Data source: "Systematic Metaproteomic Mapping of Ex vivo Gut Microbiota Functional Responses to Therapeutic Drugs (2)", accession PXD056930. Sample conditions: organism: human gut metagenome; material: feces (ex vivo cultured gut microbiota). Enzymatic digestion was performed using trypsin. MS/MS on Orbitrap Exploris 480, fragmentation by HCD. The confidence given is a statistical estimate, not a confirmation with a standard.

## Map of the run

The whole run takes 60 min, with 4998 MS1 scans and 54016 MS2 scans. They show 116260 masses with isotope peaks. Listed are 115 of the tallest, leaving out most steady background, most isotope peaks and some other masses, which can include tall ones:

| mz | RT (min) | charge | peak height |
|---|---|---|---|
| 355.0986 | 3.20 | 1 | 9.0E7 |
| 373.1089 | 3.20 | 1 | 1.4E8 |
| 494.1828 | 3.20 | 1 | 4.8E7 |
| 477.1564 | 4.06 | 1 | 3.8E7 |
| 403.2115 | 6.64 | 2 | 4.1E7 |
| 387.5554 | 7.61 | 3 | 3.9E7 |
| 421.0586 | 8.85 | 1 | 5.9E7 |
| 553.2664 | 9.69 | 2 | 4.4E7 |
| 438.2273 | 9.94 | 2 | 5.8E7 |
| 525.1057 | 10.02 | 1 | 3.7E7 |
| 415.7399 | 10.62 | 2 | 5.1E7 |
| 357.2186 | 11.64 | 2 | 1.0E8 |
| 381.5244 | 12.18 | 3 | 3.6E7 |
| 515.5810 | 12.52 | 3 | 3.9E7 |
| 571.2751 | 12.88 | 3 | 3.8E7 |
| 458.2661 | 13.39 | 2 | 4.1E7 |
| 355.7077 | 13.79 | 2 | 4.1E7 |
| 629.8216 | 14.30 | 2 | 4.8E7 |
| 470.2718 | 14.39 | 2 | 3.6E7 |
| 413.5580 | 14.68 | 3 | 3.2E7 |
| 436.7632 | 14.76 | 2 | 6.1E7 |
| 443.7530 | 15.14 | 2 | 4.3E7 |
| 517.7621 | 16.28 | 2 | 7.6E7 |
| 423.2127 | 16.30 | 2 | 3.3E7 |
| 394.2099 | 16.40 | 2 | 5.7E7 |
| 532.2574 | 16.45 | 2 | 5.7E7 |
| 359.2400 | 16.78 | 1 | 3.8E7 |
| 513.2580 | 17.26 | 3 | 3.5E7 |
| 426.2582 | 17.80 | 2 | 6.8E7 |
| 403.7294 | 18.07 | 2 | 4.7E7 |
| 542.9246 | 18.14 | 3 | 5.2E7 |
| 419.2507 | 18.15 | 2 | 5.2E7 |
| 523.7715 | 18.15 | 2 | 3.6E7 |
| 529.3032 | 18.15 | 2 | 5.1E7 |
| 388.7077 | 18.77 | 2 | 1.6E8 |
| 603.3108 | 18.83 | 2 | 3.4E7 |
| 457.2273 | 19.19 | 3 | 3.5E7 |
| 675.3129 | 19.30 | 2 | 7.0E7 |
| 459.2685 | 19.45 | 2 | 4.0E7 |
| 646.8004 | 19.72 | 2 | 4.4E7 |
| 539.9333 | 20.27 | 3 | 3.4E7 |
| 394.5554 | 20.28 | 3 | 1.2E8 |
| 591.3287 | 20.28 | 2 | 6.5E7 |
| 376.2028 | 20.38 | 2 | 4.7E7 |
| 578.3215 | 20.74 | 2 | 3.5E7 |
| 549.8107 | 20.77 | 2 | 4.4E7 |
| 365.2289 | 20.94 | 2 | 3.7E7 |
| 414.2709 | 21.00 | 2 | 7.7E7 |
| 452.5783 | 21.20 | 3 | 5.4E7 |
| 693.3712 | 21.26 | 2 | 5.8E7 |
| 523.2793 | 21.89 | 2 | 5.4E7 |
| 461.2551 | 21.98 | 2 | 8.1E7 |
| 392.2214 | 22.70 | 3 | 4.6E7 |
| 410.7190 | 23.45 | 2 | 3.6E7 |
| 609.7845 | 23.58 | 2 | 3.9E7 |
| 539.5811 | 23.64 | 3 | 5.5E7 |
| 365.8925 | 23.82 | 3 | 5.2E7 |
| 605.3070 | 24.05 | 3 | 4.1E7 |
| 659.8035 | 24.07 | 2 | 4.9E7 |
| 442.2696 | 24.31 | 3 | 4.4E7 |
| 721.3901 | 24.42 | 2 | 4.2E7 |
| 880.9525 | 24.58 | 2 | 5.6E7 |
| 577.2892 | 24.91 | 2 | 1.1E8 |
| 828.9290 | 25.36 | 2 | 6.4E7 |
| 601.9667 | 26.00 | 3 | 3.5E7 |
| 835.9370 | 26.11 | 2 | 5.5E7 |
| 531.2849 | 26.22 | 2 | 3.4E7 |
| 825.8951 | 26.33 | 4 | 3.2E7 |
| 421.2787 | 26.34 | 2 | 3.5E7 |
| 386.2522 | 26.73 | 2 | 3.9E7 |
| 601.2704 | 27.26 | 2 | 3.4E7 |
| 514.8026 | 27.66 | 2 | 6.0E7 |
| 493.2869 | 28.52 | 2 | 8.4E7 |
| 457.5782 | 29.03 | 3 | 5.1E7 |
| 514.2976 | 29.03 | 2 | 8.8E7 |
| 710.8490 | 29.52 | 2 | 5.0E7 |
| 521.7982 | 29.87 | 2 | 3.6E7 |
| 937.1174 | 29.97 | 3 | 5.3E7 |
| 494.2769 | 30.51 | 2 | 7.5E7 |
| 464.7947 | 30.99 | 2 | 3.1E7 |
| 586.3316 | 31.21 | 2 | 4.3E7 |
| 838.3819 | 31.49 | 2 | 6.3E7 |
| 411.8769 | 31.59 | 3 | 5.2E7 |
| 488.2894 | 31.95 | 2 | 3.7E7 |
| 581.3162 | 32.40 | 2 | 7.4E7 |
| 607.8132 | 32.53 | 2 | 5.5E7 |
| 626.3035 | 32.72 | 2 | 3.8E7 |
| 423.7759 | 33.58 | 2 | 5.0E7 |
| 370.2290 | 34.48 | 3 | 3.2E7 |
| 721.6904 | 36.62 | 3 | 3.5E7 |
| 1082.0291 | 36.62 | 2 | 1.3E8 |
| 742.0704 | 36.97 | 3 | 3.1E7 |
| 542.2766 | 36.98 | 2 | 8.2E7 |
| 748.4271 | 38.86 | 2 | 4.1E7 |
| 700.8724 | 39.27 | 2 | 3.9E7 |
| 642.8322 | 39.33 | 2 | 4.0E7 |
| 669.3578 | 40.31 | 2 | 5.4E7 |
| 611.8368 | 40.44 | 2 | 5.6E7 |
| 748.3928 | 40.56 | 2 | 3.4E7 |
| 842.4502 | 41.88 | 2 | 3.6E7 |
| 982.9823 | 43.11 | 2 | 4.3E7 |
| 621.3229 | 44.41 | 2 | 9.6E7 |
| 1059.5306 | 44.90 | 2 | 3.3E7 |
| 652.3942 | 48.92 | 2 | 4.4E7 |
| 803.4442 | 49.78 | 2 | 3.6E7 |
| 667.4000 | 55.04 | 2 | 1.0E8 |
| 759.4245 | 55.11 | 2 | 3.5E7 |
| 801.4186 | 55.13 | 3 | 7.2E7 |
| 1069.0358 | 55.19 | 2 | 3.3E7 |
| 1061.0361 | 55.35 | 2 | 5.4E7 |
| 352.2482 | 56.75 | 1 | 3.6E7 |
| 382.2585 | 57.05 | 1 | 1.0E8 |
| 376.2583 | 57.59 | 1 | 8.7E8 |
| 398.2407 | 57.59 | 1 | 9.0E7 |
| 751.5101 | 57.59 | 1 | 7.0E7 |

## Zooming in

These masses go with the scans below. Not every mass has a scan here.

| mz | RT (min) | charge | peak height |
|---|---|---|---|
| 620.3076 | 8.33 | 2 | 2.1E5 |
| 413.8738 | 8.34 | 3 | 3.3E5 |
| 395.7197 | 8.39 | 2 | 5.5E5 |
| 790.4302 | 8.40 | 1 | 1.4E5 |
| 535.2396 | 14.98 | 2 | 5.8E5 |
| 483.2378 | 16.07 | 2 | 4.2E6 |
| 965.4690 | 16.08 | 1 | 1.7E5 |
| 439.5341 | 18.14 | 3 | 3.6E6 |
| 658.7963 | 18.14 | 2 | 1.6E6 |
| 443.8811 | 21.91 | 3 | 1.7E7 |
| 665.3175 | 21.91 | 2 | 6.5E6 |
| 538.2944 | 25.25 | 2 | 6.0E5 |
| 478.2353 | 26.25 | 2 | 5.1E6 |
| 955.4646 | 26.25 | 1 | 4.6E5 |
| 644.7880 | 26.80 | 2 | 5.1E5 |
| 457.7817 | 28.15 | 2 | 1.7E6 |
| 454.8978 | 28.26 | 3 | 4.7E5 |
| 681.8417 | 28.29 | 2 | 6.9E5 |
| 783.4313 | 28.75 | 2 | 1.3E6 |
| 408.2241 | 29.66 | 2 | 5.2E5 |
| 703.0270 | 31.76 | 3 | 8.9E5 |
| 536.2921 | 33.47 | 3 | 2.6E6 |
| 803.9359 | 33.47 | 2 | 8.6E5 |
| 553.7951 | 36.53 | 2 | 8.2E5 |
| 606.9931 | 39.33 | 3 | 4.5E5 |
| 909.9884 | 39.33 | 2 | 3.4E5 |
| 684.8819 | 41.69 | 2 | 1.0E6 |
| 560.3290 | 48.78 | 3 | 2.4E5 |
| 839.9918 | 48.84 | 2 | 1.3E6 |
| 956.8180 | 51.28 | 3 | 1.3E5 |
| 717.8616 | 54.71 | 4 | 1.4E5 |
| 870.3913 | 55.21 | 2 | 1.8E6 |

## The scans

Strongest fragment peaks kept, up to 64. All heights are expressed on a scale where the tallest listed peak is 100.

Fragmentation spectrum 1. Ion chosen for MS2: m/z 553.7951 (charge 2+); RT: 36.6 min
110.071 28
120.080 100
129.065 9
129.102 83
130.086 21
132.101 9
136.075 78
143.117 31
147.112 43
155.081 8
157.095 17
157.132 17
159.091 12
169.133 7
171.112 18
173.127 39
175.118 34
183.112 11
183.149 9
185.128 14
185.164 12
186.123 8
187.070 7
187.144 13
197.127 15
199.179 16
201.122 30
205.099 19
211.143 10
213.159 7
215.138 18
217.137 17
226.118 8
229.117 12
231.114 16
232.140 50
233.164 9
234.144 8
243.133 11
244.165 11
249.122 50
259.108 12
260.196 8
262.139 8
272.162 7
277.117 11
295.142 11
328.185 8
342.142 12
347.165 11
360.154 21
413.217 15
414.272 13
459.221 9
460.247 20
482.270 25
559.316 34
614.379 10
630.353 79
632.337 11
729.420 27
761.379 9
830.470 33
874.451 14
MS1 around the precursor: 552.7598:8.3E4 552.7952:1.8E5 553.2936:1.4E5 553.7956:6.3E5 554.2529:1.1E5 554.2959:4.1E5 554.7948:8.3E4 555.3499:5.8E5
Peak labels: 120.080 [immonium F], 630.353 [y6], 249.122 [a2], 232.140 [y2], 559.316 [y5], 175.118 [y1], 830.470 [y8], 729.420 [y7], 360.154 [b3-18], 460.247 [y4], 259.108 [b2-18], 277.117 [b2], 347.165 [y3], 459.221 [b4-18], 328.185 [int(VLD)]
Candidates:
* EFTVAVLDGR, almost certain

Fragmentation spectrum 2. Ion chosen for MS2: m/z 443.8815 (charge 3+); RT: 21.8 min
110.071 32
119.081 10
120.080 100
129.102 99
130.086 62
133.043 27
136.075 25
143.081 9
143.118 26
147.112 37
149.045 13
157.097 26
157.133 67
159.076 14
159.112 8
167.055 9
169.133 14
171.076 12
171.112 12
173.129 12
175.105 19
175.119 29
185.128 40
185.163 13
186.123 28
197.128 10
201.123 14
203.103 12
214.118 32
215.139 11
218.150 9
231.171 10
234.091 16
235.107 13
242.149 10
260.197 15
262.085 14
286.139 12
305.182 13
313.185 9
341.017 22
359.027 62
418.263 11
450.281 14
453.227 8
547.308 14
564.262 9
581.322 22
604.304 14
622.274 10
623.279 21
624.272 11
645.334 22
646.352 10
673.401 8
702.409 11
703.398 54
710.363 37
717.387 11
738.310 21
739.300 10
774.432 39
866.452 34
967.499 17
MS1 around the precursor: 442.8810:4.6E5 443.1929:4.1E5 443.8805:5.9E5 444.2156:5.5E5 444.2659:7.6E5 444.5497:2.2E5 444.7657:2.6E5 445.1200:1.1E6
Peak labels: 120.080 [immonium F], 129.102 [y1-18], 130.086 [y1-17], 147.112 [y1], 710.363 [y5], 866.452 [y7], 133.043 [immonium C(cam)], 581.322 [y4], 175.105 [a2], 967.499 [y8], 450.281 [y3], 203.103 [b2], 286.139 [int(GVE)], 564.262 [int(EMFR)]
Candidates:
* TTC[Carbamidomethyl]TGVEMFRK, almost certain

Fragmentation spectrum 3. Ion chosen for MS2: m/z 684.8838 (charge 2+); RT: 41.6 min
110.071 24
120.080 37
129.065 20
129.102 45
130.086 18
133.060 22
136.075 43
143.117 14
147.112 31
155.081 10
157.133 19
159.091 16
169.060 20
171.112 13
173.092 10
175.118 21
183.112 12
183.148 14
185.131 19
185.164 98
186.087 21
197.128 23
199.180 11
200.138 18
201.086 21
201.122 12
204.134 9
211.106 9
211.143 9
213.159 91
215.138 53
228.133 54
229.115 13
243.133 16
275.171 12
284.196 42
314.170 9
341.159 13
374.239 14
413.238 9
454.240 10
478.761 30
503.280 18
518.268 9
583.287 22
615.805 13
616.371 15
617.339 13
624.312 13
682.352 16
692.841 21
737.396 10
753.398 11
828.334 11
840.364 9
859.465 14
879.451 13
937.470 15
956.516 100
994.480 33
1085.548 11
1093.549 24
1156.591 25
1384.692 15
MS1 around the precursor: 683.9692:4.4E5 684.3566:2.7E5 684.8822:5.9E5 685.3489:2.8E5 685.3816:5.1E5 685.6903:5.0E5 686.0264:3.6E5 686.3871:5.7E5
Peak labels: 956.516 [y9], 185.164 [a2], 213.159 [b2], 228.133 [int(VAG)], 129.102 [y1-18], 284.196 [b3], 147.112 [y1], 478.761 [y9^2+], 1156.591 [y11], 583.287 [int(PGWLE)], 503.280 [y5], 130.086 [y1-17], 159.091 [immonium W], 682.352 [int(PGWLEV)], 616.371 [y6], 859.465 [y8], 374.239 [y4], 341.159 [int(PGW)], 275.171 [y3], 1085.548 [y10], 753.398 [b7], 454.240 [int(PGWL)], 204.134 [y2], 413.238 [b4], 314.170 [int(LAE)]
Candidates:
* VLAEPGWLEVAGK, almost certain

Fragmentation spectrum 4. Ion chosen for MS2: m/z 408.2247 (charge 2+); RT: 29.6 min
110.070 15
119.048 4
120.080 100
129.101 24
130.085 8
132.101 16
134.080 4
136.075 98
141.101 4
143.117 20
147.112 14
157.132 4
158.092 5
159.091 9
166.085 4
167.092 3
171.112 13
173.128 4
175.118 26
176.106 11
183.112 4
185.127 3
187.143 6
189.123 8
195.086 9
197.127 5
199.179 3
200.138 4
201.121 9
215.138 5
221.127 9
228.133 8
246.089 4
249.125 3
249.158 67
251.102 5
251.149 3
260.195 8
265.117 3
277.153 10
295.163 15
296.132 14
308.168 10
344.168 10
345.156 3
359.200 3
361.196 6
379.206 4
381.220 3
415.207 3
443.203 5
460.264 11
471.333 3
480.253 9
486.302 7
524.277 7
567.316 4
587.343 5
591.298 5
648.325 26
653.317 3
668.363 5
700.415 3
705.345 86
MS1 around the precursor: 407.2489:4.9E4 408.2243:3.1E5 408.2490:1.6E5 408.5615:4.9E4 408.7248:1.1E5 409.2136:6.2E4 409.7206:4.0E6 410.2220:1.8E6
Peak labels: 120.080 [immonium F], 132.101 [y1], 110.070 [immonium H], 296.132 [int(TGH)], 171.112 [y2-18], 308.168 [int(GHL)], 221.127 [a2], 189.123 [y2], 443.203 [b4], 668.363 [y7], 379.206 [int(GHLA)], 567.316 [y6], 415.207 [a4], 249.125 [b2]
Candidates:
* FTGHLAGL, about even

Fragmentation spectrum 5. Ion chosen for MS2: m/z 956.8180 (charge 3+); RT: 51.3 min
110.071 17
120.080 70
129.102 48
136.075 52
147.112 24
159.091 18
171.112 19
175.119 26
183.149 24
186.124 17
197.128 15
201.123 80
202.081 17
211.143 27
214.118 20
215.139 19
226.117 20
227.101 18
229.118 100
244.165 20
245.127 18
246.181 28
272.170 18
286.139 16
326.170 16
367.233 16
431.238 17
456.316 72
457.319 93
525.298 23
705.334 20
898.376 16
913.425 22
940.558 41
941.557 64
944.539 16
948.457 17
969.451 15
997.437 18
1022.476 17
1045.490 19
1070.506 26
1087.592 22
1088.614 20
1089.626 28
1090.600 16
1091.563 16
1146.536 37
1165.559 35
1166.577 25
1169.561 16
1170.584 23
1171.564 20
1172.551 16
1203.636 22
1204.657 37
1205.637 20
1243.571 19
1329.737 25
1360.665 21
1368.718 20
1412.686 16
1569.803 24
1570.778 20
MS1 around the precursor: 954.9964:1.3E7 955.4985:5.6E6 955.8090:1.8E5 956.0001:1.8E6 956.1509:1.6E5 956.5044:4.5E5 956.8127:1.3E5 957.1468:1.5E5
Peak labels: 120.080 [immonium F], 129.102 [y1-18], 1146.536 [y10], 1165.559 [b11], 147.112 [y1], 1360.665 [y12], 1045.490 [y9], 431.238 [y3], 110.071 [immonium H]
Candidates:
* GPQGEVSM[Oxidation]HILPFVTITEEDGALHFK, highly likely

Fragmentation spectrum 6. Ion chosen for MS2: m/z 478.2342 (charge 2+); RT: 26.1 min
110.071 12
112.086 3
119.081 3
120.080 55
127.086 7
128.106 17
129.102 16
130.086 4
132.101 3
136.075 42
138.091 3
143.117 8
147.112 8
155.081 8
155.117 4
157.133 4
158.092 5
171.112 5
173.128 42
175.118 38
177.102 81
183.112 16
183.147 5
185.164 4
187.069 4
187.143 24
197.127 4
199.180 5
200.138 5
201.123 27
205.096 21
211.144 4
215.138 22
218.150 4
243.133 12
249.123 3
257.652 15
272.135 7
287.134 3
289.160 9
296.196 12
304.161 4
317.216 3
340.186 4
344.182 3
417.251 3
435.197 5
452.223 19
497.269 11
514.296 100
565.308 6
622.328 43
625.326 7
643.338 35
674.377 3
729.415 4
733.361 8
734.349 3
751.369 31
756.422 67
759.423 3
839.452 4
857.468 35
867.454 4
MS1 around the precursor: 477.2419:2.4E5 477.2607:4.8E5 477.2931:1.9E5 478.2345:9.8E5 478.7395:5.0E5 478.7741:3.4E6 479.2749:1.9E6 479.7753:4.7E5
Peak labels: 177.102 [a2], 120.080 [immonium F], 622.328 [y5], 136.075 [immonium Y], 175.118 [y1], 751.369 [y6], 205.096 [b2], 452.223 [y3], 289.160 [y2], 733.361 [y6-18], 272.135 [y2-17], 565.308 [y4], 435.197 [y3-17], 158.092 [y1-17], 734.349 [y6-17], 112.086 [immonium R-17]
Candidates:
* GFEGLYNR, almost certain

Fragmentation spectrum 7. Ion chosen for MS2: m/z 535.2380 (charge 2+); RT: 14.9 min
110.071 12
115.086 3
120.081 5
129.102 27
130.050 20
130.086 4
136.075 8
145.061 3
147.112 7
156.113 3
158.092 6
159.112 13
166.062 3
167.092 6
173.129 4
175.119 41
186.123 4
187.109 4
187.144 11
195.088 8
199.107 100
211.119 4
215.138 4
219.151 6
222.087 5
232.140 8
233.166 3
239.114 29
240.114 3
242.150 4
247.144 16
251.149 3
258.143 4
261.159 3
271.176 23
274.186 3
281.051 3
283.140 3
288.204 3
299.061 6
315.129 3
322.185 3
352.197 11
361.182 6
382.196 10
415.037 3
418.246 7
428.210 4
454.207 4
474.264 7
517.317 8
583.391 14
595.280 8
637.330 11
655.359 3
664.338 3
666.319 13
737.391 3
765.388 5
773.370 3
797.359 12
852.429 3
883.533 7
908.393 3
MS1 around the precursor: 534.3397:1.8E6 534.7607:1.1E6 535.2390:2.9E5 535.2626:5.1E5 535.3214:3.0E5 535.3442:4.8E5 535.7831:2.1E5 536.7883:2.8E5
Peak labels: 175.119 [y1], 797.359 [y6], 637.330 [y5], 136.075 [immonium Y], 232.140 [y2], 474.264 [y4], 361.182 [y3], 158.092 [y1-17], 454.207 [y7-18^2+], 145.061 [b2], 908.393 [y7-17]
Candidates:
* GSQC[Carbamidomethyl]YIEGR, almost certain

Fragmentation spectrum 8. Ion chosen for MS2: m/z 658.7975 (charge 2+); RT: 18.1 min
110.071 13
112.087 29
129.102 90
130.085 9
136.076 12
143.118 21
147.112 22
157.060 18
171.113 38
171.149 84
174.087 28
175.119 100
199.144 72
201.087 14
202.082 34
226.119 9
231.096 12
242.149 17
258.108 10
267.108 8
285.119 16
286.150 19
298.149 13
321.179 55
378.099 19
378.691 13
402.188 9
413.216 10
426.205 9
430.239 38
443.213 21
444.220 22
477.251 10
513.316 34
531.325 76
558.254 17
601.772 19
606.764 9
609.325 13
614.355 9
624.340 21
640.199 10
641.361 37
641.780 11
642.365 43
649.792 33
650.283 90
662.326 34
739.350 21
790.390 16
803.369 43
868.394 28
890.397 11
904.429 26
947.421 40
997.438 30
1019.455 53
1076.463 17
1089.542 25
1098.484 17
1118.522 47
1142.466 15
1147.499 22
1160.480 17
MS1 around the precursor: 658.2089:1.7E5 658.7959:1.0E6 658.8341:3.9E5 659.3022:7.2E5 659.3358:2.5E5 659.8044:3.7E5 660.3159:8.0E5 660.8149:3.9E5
Peak labels: 175.119 [y1], 650.283 [parent-17^2+], 641.361 [y4], 202.082 [b2], 649.792 [parent-18^2+], 997.438 [y7-17], 112.087 [immonium R-17], 174.087 [a2], 868.394 [y6-17], 739.350 [y5-17], 443.213 [y6^2+], 601.772 [y9^2+], 558.254 [y8^2+], 1098.484 [y8-17], 285.119 [b3-18], 1142.466 [b9], 378.691 [y5^2+], 136.076 [immonium Y], 477.251 [y3-17]
Candidates:
* NSTEEDFYRR, almost certain
Likely interfering peptide: VAAEGSPEELC[Carbamidomethyl]R, charge 2, m/z 659.30; its peaks: 171.113 [b2], 242.149 [b3], 803.369 [y6], 890.397 [y7], 947.421 [y8], 1076.463 [y9], 1147.499 [y10]

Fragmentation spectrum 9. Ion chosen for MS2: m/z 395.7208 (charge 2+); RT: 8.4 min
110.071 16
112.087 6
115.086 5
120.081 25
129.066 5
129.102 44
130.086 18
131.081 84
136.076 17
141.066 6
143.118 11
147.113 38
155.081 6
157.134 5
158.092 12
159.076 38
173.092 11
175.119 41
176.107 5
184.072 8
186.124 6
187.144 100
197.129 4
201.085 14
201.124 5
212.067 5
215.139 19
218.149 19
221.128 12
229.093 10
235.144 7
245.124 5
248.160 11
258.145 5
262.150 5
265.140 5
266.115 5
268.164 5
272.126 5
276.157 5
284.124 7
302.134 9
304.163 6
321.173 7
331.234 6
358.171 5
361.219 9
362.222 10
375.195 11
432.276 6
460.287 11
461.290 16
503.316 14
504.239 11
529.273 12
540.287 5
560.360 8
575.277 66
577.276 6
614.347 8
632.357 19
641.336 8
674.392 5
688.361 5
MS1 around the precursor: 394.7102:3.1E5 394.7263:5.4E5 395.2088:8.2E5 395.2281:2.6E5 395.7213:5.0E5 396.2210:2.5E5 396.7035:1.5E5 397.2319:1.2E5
Peak labels: 131.081 [a2], 129.102 [y1-18], 147.113 [y1], 159.076 [b2], 218.149 [y2], 632.357 [y6], 130.086 [y1-17], 503.316 [y5], 302.134 [int(EAT)], 614.347 [y6-18], 284.124 [int(EAT-18)], 141.066 [b2-18], 331.234 [y3], 432.276 [y4], 201.124 [y2-17], 272.126 [int(AEA)]
Candidates:
* SAEATIAK, almost certain

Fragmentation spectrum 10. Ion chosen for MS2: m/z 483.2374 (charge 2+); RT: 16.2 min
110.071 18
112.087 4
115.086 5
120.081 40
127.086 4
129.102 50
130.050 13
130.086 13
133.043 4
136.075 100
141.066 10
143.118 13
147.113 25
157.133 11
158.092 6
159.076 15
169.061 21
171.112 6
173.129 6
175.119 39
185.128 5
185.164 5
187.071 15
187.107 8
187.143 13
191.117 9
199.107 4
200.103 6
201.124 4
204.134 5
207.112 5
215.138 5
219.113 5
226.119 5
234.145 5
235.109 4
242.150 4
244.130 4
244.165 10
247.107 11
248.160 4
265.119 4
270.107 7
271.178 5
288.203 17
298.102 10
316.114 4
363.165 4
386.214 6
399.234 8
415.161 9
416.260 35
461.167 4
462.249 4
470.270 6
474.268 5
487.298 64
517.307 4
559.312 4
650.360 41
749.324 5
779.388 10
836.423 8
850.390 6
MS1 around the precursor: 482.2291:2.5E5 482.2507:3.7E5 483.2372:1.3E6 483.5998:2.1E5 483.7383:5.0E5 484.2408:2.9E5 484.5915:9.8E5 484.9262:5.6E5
Peak labels: 136.075 [immonium Y], 487.298 [y4], 650.360 [y5], 175.119 [y1], 416.260 [y3], 169.061 [b2-18], 288.203 [y2], 159.076 [a2], 187.071 [b2], 298.102 [b3-18], 836.423 [y7], 399.234 [y3-17], 158.092 [y1-17], 200.103 [int(AQ)], 470.270 [y4-17], 271.178 [y2-17], 207.112 [int(YA-28)], 242.150 [int(QI)], 316.114 [b3], 235.109 [int(YA)], 461.167 [b4-18], 112.087 [immonium R-17], 363.165 [int(YAQ)]
Candidates:
* EGEYAQIR, almost certain

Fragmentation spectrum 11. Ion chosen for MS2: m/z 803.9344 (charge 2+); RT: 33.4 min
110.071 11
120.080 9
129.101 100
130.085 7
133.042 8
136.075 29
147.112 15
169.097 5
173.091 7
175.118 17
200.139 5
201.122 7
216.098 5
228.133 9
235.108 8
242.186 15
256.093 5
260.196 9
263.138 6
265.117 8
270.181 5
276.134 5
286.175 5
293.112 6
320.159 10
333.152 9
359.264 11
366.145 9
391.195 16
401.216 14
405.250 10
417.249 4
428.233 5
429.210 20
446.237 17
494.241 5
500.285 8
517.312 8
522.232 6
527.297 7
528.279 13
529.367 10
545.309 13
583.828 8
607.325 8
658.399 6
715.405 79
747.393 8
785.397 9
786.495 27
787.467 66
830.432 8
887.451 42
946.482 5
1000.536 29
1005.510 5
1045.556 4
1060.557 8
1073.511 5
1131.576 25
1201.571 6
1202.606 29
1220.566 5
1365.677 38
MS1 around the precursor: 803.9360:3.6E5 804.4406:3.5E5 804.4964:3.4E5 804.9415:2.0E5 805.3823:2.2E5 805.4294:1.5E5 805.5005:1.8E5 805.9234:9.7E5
Peak labels: 715.405 [y7], 887.451 [y9], 1365.677 [y13], 136.075 [immonium Y], 1000.536 [y10], 1202.606 [y12], 1131.576 [y11], 175.118 [y1], 242.186 [b2], 405.250 [b3], 366.145 [int(YAM)], 517.312 [y5], 607.325 [b5], 830.432 [y8], 500.285 [y5-17], 747.393 [y14^2+], 1201.571 [b12-17], 494.241 [int(KYAM)], 286.175 [int(ALT)]
Candidates:
* IKYAMIGDPTGALTR, almost certain

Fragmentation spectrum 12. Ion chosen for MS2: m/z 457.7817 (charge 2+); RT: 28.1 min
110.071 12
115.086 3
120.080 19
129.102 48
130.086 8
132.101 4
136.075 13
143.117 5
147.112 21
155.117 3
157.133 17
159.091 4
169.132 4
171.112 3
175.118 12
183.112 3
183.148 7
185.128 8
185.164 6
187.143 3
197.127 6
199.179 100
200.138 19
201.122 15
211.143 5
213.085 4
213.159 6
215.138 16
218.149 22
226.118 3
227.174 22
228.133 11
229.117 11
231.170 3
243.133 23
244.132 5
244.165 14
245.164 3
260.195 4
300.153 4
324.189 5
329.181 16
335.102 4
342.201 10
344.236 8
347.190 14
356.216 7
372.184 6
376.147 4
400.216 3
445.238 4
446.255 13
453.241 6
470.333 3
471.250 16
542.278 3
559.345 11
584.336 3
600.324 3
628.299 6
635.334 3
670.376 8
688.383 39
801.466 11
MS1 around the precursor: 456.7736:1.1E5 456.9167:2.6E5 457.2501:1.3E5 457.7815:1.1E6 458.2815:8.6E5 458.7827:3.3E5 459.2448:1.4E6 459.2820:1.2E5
Peak labels: 199.179 [a2], 129.102 [y1-18], 688.383 [y6], 243.133 [int(IE)], 218.149 [y2], 227.174 [b2], 147.112 [y1], 200.138 [y2-18], 329.181 [y3-18], 215.138 [int(IE-28)], 201.122 [y2-17], 347.190 [y3], 446.255 [y4], 801.466 [y7], 229.117 [int(VE)], 559.345 [y5], 342.201 [int(ELV)], 130.086 [y1-17], 670.376 [y6-18], 356.216 [b3], 185.164 [int(LV-28)], 213.159 [int(LV)], 324.189 [int(ELV-18)], 300.153 [int(VEA)]
Candidates:
* LIELVEAK, almost certain

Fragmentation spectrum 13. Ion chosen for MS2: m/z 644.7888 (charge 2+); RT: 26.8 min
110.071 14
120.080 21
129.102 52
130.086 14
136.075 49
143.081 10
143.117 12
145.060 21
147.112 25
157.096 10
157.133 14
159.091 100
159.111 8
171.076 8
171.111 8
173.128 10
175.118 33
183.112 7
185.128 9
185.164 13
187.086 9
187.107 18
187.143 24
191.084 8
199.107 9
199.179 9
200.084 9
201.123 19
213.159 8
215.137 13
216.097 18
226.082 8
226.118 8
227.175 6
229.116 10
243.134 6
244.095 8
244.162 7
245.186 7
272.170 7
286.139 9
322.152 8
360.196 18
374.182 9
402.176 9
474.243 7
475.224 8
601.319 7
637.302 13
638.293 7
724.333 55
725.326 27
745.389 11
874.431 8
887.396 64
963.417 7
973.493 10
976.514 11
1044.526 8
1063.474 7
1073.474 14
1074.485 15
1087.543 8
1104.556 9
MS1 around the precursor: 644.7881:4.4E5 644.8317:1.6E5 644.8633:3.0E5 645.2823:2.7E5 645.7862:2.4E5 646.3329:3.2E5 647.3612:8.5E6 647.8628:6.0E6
Peak labels: 159.091 [immonium W], 887.396 [y7], 724.333 [y6], 136.075 [immonium Y], 175.118 [y1], 145.060 [b2], 216.097 [b3], 360.196 [y3], 1074.485 [y8 M+1], 1073.474 [y8], 637.302 [y5], 402.176 [b4], 374.182 [a4], 474.243 [y4]
Candidates:
* SGAWYSYNGQR, almost certain

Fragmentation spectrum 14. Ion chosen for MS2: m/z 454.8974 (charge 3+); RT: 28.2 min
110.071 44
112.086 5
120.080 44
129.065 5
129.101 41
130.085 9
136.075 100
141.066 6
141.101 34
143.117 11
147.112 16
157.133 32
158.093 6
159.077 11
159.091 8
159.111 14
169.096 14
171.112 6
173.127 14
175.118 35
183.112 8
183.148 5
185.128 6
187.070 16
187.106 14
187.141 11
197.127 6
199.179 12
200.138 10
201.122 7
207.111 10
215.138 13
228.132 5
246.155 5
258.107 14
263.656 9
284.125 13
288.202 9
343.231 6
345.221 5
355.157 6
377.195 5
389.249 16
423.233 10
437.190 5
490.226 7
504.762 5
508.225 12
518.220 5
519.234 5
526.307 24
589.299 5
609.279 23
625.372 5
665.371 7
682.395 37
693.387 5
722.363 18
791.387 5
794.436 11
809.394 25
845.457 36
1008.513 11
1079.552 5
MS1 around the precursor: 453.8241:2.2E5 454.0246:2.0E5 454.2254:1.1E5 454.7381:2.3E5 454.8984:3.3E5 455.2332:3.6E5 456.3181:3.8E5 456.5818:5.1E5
Peak labels: 136.075 [immonium Y], 110.071 [immonium H], 682.395 [y6], 845.457 [y7], 175.118 [y1], 141.101 [a2], 526.307 [y4], 187.070 [int(AD)], 389.249 [y3], 258.107 [int(ADA)], 169.096 [b2], 215.138 [int(TL)], 284.125 [b3], 159.077 [int(AD-28)], 1008.513 [y8], 187.141 [int(TL-28)], 423.233 [y7^2+], 263.656 [y4^2+], 288.202 [y2], 490.226 [a5], 665.371 [y6-17], 158.093 [y1-17], 355.157 [b4], 197.127 [int(TL-18)], 625.372 [y5], 112.086 [immonium R-17], 518.220 [b5], 1079.552 [y9], 504.762 [y8^2+]
Candidates:
* PADAYYGVHTLR, almost certain

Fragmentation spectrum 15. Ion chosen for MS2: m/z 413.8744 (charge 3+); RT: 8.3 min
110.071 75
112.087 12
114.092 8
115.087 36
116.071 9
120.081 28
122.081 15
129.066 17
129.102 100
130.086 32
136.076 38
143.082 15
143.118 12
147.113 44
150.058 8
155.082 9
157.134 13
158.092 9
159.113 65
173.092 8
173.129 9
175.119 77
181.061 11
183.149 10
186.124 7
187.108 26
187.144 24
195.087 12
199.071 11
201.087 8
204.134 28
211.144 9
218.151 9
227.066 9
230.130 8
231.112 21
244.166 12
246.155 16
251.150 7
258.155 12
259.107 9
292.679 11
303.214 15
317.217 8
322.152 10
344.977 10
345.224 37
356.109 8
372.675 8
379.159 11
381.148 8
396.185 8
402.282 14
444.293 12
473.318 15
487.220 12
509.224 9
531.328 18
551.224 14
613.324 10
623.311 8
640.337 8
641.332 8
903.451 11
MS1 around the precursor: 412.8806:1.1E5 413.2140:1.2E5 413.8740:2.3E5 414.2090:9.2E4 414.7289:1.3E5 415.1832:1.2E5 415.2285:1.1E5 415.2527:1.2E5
Peak labels: 175.119 [y1], 110.071 [immonium H], 345.224 [y3], 115.087 [a2], 531.328 [y5], 246.155 [y2], 143.082 [b2], 444.293 [y4], 112.087 [immonium R-17], 903.451 [y8], 158.092 [y1-17]
Candidates:
* AAGHQDESVVAR, almost certain

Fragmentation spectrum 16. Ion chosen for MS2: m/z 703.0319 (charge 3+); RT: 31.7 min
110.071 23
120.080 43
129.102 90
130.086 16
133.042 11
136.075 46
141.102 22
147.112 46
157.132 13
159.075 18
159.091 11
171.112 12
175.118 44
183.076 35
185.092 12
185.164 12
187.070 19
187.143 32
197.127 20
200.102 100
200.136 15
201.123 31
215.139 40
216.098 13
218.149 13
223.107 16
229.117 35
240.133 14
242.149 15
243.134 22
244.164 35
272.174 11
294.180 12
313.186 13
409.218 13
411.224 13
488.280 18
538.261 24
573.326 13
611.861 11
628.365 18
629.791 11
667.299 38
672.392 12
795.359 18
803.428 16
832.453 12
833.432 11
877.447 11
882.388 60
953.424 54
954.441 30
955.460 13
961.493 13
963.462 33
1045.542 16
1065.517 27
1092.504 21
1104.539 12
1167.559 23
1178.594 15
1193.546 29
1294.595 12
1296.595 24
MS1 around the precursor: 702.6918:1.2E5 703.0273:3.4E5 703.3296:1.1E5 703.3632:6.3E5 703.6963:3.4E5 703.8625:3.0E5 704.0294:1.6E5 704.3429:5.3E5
Peak labels: 200.102 [b2], 882.388 [y7], 953.424 [y8], 175.118 [y1], 120.080 [immonium F], 667.299 [y5], 183.076 [b2-17], 538.261 [y4], 1296.595 [y11], 1167.559 [y10], 795.359 [y6], 313.186 [b3], 409.218 [y3], 833.432 [y14^2+]
Candidates:
* AQLELQKETLASQEESFR, highly likely

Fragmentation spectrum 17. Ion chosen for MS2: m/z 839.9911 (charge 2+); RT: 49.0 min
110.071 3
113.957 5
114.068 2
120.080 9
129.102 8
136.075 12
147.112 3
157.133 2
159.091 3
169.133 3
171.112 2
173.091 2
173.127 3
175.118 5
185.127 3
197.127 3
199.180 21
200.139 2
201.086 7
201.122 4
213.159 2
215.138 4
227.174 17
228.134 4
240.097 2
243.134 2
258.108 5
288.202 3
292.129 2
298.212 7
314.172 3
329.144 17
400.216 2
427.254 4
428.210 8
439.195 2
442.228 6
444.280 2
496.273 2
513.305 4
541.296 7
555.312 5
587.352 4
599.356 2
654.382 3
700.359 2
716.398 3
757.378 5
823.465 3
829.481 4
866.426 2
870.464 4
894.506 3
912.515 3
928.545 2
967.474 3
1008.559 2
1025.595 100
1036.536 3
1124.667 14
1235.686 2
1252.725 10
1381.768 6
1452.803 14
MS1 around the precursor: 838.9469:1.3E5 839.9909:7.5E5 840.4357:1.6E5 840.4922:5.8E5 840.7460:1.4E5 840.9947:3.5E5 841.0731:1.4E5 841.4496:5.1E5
Peak labels: 1025.595 [y9], 199.180 [a2], 227.174 [b2], 329.144 [int(AEQ)], 1452.803 [y13], 1124.667 [y10], 1252.725 [y11], 428.210 [int(AEQV)], 298.212 [b3], 201.086 [int(AE)], 1381.768 [y12], 442.228 [int(IAEQ)], 555.312 [b5], 258.108 [int(EQ)], 228.134 [int(QV)], 829.481 [y7], 587.352 [y5], 427.254 [b4], 513.305 [y9^2+], 215.138 [int(IE-28)], 716.398 [y6], 197.127 [int(VP)], 654.382 [b6], 314.172 [y3-18], 185.127 [y2-18], 169.133 [int(VP-28)], 928.545 [y8], 200.139 [int(QV-28)], 1235.686 [y11-17], 173.091 [int(AE-28)], 213.159 [int(VI)], 243.134 [int(IE)], 240.097 [int(EQ-18)]
Candidates:
* IIAEQVPVIERVEAL, almost certain

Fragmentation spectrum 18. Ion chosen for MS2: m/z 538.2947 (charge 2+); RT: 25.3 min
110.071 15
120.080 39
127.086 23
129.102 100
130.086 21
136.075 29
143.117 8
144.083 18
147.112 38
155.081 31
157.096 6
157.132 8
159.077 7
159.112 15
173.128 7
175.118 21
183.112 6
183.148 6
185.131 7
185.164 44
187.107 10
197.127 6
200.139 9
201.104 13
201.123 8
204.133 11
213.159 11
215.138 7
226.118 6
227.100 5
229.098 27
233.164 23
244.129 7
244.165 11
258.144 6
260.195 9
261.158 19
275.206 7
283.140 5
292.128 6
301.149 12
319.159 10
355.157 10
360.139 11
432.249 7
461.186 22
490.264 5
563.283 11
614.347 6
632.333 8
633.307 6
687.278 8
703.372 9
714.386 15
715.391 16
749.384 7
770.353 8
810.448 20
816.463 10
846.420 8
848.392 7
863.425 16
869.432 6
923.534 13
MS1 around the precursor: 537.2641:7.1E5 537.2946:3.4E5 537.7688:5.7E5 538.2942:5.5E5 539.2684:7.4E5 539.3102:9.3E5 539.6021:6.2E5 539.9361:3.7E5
Peak labels: 129.102 [y1-18], 185.164 [a2], 147.112 [y1], 130.086 [y1-17], 863.425 [y8], 301.149 [y3-18], 204.133 [y2], 563.283 [y5], 213.159 [b2], 319.159 [y3], 187.107 [y2-17], 749.384 [y7]
Candidates:
* LVNSVMLDGK, almost certain

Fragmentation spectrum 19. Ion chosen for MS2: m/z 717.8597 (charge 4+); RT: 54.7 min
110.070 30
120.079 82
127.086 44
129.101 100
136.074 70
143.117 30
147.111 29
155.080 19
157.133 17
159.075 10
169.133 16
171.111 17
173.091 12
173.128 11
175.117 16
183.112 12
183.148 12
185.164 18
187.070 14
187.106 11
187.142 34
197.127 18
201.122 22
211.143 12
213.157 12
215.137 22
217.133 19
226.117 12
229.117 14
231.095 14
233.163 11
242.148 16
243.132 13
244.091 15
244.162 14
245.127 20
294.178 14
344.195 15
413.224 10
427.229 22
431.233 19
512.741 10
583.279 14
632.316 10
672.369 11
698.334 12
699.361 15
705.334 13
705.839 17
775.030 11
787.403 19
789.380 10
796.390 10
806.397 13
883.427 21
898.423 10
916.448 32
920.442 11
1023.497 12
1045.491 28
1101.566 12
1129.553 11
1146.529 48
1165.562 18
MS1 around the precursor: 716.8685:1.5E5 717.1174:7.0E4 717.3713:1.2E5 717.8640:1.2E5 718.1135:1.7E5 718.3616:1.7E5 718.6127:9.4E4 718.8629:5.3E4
The same neutral mass as scan 5, at another charge, but 3 min later. The peaks in common include that scan's b11, y1, y3, y9 and y10.
Peak labels: 129.101 [y1-18], 120.079 [immonium F], 1146.529 [y10], 127.086 [a2], 916.448 [y8], 110.070 [immonium H], 147.111 [y1], 1045.491 [y9], 155.080 [b2], 431.233 [y3], 787.403 [y7], 1165.562 [b11], 705.839 [b13^2+ M+1], 242.148 [int(GAL)], 344.195 [int(PFV)], 244.091 [int(DGA)], 583.279 [b11^2+], 294.178 [y2], 705.334 [b13^2+], 672.369 [y6], 796.390 [b15-18^2+], 898.423 [y8-18], 413.224 [y3-18]
Candidates:
* GPQGEVSM[Oxidation]HILPFVTITEEDGALHFK, highly likely

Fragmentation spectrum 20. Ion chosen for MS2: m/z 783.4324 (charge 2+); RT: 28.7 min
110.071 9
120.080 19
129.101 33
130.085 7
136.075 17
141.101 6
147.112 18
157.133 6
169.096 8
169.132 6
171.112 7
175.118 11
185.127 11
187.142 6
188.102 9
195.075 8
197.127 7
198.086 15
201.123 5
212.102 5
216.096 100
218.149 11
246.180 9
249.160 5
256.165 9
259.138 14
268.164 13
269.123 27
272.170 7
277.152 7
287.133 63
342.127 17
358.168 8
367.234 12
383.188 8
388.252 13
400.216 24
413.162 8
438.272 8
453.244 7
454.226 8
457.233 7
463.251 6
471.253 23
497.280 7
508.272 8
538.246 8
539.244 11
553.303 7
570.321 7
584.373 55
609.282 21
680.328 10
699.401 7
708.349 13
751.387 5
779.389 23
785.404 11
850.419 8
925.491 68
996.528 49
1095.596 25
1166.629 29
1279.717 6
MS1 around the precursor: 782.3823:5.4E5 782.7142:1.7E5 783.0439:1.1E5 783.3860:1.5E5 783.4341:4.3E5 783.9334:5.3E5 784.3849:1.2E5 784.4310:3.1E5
Peak labels: 216.096 [b2], 925.491 [y9], 287.133 [b3], 584.373 [y6], 996.528 [y10], 129.101 [y1-18], 1166.629 [y12], 269.123 [b3-18], 1095.596 [y11], 400.216 [b4], 471.253 [b5], 609.282 [int(PEDPVA)], 147.112 [y1], 342.127 [int(PED)], 198.086 [b2-18], 259.138 [a3], 268.164 [int(VAP)], 388.252 [y4], 367.234 [int(PVAV)], 218.149 [y2], 185.127 [int(AI)], 256.165 [int(AIA)], 188.102 [a2], 454.226 [b5-17], 538.246 [int(PEDPV)], 169.096 [int(AP)], 383.188 [b4-17], 850.419 [b9-17], 413.162 [int(APED)], 171.112 [int(AV)], 453.244 [b5-18], 570.321 [b6], 197.127 [int(PV)], 130.085 [y1-17], 699.401 [y7], 1279.717 [y13], 169.132 [int(PV-28)], 157.133 [int(AI-28)], 141.101 [int(AP-28)], 463.251 [y9^2+], 201.123 [y2-17]
Candidates:
* NTAIAVAPEDPVAVAK, almost certain

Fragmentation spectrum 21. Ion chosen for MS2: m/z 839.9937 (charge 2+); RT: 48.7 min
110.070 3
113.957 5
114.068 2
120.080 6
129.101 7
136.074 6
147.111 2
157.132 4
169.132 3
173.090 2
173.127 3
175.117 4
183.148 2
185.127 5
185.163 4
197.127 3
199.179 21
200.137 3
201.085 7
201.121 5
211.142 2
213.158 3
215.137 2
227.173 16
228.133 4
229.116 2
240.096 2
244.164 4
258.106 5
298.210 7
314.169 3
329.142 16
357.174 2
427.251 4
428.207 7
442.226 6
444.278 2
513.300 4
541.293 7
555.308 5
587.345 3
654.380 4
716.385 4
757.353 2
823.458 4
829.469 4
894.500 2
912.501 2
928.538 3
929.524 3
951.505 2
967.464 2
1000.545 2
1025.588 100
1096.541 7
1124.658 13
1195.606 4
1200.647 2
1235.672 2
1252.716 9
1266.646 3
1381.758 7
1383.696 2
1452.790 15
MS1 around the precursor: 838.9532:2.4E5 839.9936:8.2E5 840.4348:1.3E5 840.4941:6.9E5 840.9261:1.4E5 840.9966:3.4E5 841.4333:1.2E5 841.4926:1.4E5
The same precursor as scan 17 and at about the same time. The peaks in common include that scan's y7, y8, y9, y9^2+, y10, y11, y12 and y13.
Peak labels: 1025.588 [y9], 199.179 [a2], 227.173 [b2], 329.142 [int(AEQ)], 1452.790 [y13], 1124.658 [y10], 1252.716 [y11], 298.210 [b3], 428.207 [int(AEQV)], 201.085 [int(AE)], 1381.758 [y12], 442.226 [int(IAEQ)], 258.106 [int(EQ)], 201.121 [int(VE-28)], 555.308 [b5], 185.127 [y2-18], 185.163 [int(VI-28)], 427.251 [b4], 829.469 [y7], 654.380 [b6], 228.133 [int(QV)], 716.385 [y6], 513.300 [y9^2+], 587.345 [y5], 928.538 [y8], 213.158 [int(VI)], 197.127 [int(VP)], 200.137 [int(QV-28)], 169.132 [int(VP-28)], 314.169 [y3-18], 357.174 [int(EQV)], 229.116 [int(VE)], 240.096 [int(EQ-18)], 173.090 [int(AE-28)]
Candidates:
* IIAEQVPVIERVEAL, almost certain

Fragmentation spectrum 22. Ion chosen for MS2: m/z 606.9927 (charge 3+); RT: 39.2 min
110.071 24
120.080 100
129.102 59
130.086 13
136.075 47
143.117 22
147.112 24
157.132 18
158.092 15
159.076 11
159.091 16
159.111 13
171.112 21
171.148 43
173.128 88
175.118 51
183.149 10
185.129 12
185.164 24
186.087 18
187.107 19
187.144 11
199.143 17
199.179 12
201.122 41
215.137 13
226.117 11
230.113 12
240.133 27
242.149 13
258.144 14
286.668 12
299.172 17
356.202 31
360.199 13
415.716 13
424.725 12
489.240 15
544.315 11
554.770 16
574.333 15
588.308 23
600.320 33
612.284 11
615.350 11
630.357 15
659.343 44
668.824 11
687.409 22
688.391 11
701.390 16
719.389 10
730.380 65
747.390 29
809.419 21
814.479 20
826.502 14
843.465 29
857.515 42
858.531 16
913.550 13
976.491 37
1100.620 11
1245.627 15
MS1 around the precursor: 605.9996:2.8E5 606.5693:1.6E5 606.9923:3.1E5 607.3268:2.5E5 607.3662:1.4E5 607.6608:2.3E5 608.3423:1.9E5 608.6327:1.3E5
Peak labels: 120.080 [immonium F], 730.380 [y7], 175.118 [y1], 659.343 [y6], 976.491 [b8], 600.320 [b5], 356.202 [b3], 747.390 [b6], 843.465 [y8], 588.308 [y5], 489.240 [y4], 158.092 [y1-17], 242.149 [int(AAV)], 415.716 [b7-18^2+], 424.725 [b7^2+]
Candidates:
* RAQPFFTQLAAVNAER, almost certain

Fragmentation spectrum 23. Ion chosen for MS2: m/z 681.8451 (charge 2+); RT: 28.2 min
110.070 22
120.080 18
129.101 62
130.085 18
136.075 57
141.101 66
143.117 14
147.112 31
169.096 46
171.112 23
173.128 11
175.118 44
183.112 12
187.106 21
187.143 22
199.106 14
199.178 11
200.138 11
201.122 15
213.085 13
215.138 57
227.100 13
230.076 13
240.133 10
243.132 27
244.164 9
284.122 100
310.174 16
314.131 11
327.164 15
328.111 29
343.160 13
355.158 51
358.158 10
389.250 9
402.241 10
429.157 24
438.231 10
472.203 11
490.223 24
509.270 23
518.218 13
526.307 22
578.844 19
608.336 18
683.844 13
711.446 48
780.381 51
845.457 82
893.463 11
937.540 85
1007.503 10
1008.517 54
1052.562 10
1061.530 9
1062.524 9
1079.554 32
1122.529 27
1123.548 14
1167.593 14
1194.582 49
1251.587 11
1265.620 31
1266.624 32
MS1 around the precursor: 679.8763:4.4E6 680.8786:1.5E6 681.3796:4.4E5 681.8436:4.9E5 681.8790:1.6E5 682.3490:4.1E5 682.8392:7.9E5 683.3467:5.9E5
The same neutral mass as scan 14, in a different charge state and at about the same time. Recurring here: that scan's b4, b5, y1, y3, y4, y7, y8 and y9.
Peak labels: 284.122 [b3], 845.457 [y7], 141.101 [a2], 215.138 [int(TL)], 136.075 [immonium Y], 1008.517 [y8], 355.158 [b4], 1194.582 [y10], 169.096 [b2], 175.118 [y1], 1266.624 [y11 M+1], 1079.554 [y9], 1265.620 [y11], 490.223 [a5], 526.307 [y4], 187.143 [int(TL-28)], 110.070 [immonium H], 327.164 [a4], 518.218 [b5], 389.250 [y3], 1062.524 [y9-17]
Candidates:
* PADAYYGVHTLR, almost certain

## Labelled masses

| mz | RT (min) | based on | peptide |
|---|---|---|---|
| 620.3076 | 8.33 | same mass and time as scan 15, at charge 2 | AAGHQDESVVAR |
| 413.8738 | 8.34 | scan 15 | AAGHQDESVVAR |
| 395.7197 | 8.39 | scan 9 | SAEATIAK |
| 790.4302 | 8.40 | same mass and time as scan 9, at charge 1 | SAEATIAK |
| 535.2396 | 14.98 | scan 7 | GSQC[Carbamidomethyl]YIEGR |
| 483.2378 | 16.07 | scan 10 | EGEYAQIR |
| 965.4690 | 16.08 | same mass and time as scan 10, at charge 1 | EGEYAQIR |
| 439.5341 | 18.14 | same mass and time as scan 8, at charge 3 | NSTEEDFYRR |
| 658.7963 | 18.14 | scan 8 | NSTEEDFYRR |
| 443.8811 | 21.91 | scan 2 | TTC[Carbamidomethyl]TGVEMFRK |
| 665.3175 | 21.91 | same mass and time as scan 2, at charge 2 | TTC[Carbamidomethyl]TGVEMFRK |
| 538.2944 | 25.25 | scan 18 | LVNSVMLDGK |
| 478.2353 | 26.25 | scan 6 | GFEGLYNR |
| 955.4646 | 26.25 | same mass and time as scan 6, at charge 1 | GFEGLYNR |
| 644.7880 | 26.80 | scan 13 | SGAWYSYNGQR |
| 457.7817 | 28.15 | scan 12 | LIELVEAK |
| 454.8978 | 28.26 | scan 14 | PADAYYGVHTLR |
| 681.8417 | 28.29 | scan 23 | PADAYYGVHTLR |
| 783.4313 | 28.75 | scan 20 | NTAIAVAPEDPVAVAK |
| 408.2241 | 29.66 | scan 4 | FTGHLAGL (uncertain) |
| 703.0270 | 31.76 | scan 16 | AQLELQKETLASQEESFR |
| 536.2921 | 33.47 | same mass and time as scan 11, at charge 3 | IKYAMIGDPTGALTR |
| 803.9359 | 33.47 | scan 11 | IKYAMIGDPTGALTR |
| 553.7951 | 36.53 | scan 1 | EFTVAVLDGR |
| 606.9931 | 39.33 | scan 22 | RAQPFFTQLAAVNAER |
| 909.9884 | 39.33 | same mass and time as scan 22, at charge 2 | RAQPFFTQLAAVNAER |
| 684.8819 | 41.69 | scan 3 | VLAEPGWLEVAGK |
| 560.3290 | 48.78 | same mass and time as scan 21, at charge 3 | IIAEQVPVIERVEAL |
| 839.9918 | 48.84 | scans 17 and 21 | IIAEQVPVIERVEAL |
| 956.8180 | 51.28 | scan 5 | GPQGEVSM[Oxidation]HILPFVTITEEDGALHFK |
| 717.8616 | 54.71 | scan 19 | GPQGEVSM[Oxidation]HILPFVTITEEDGALHFK |
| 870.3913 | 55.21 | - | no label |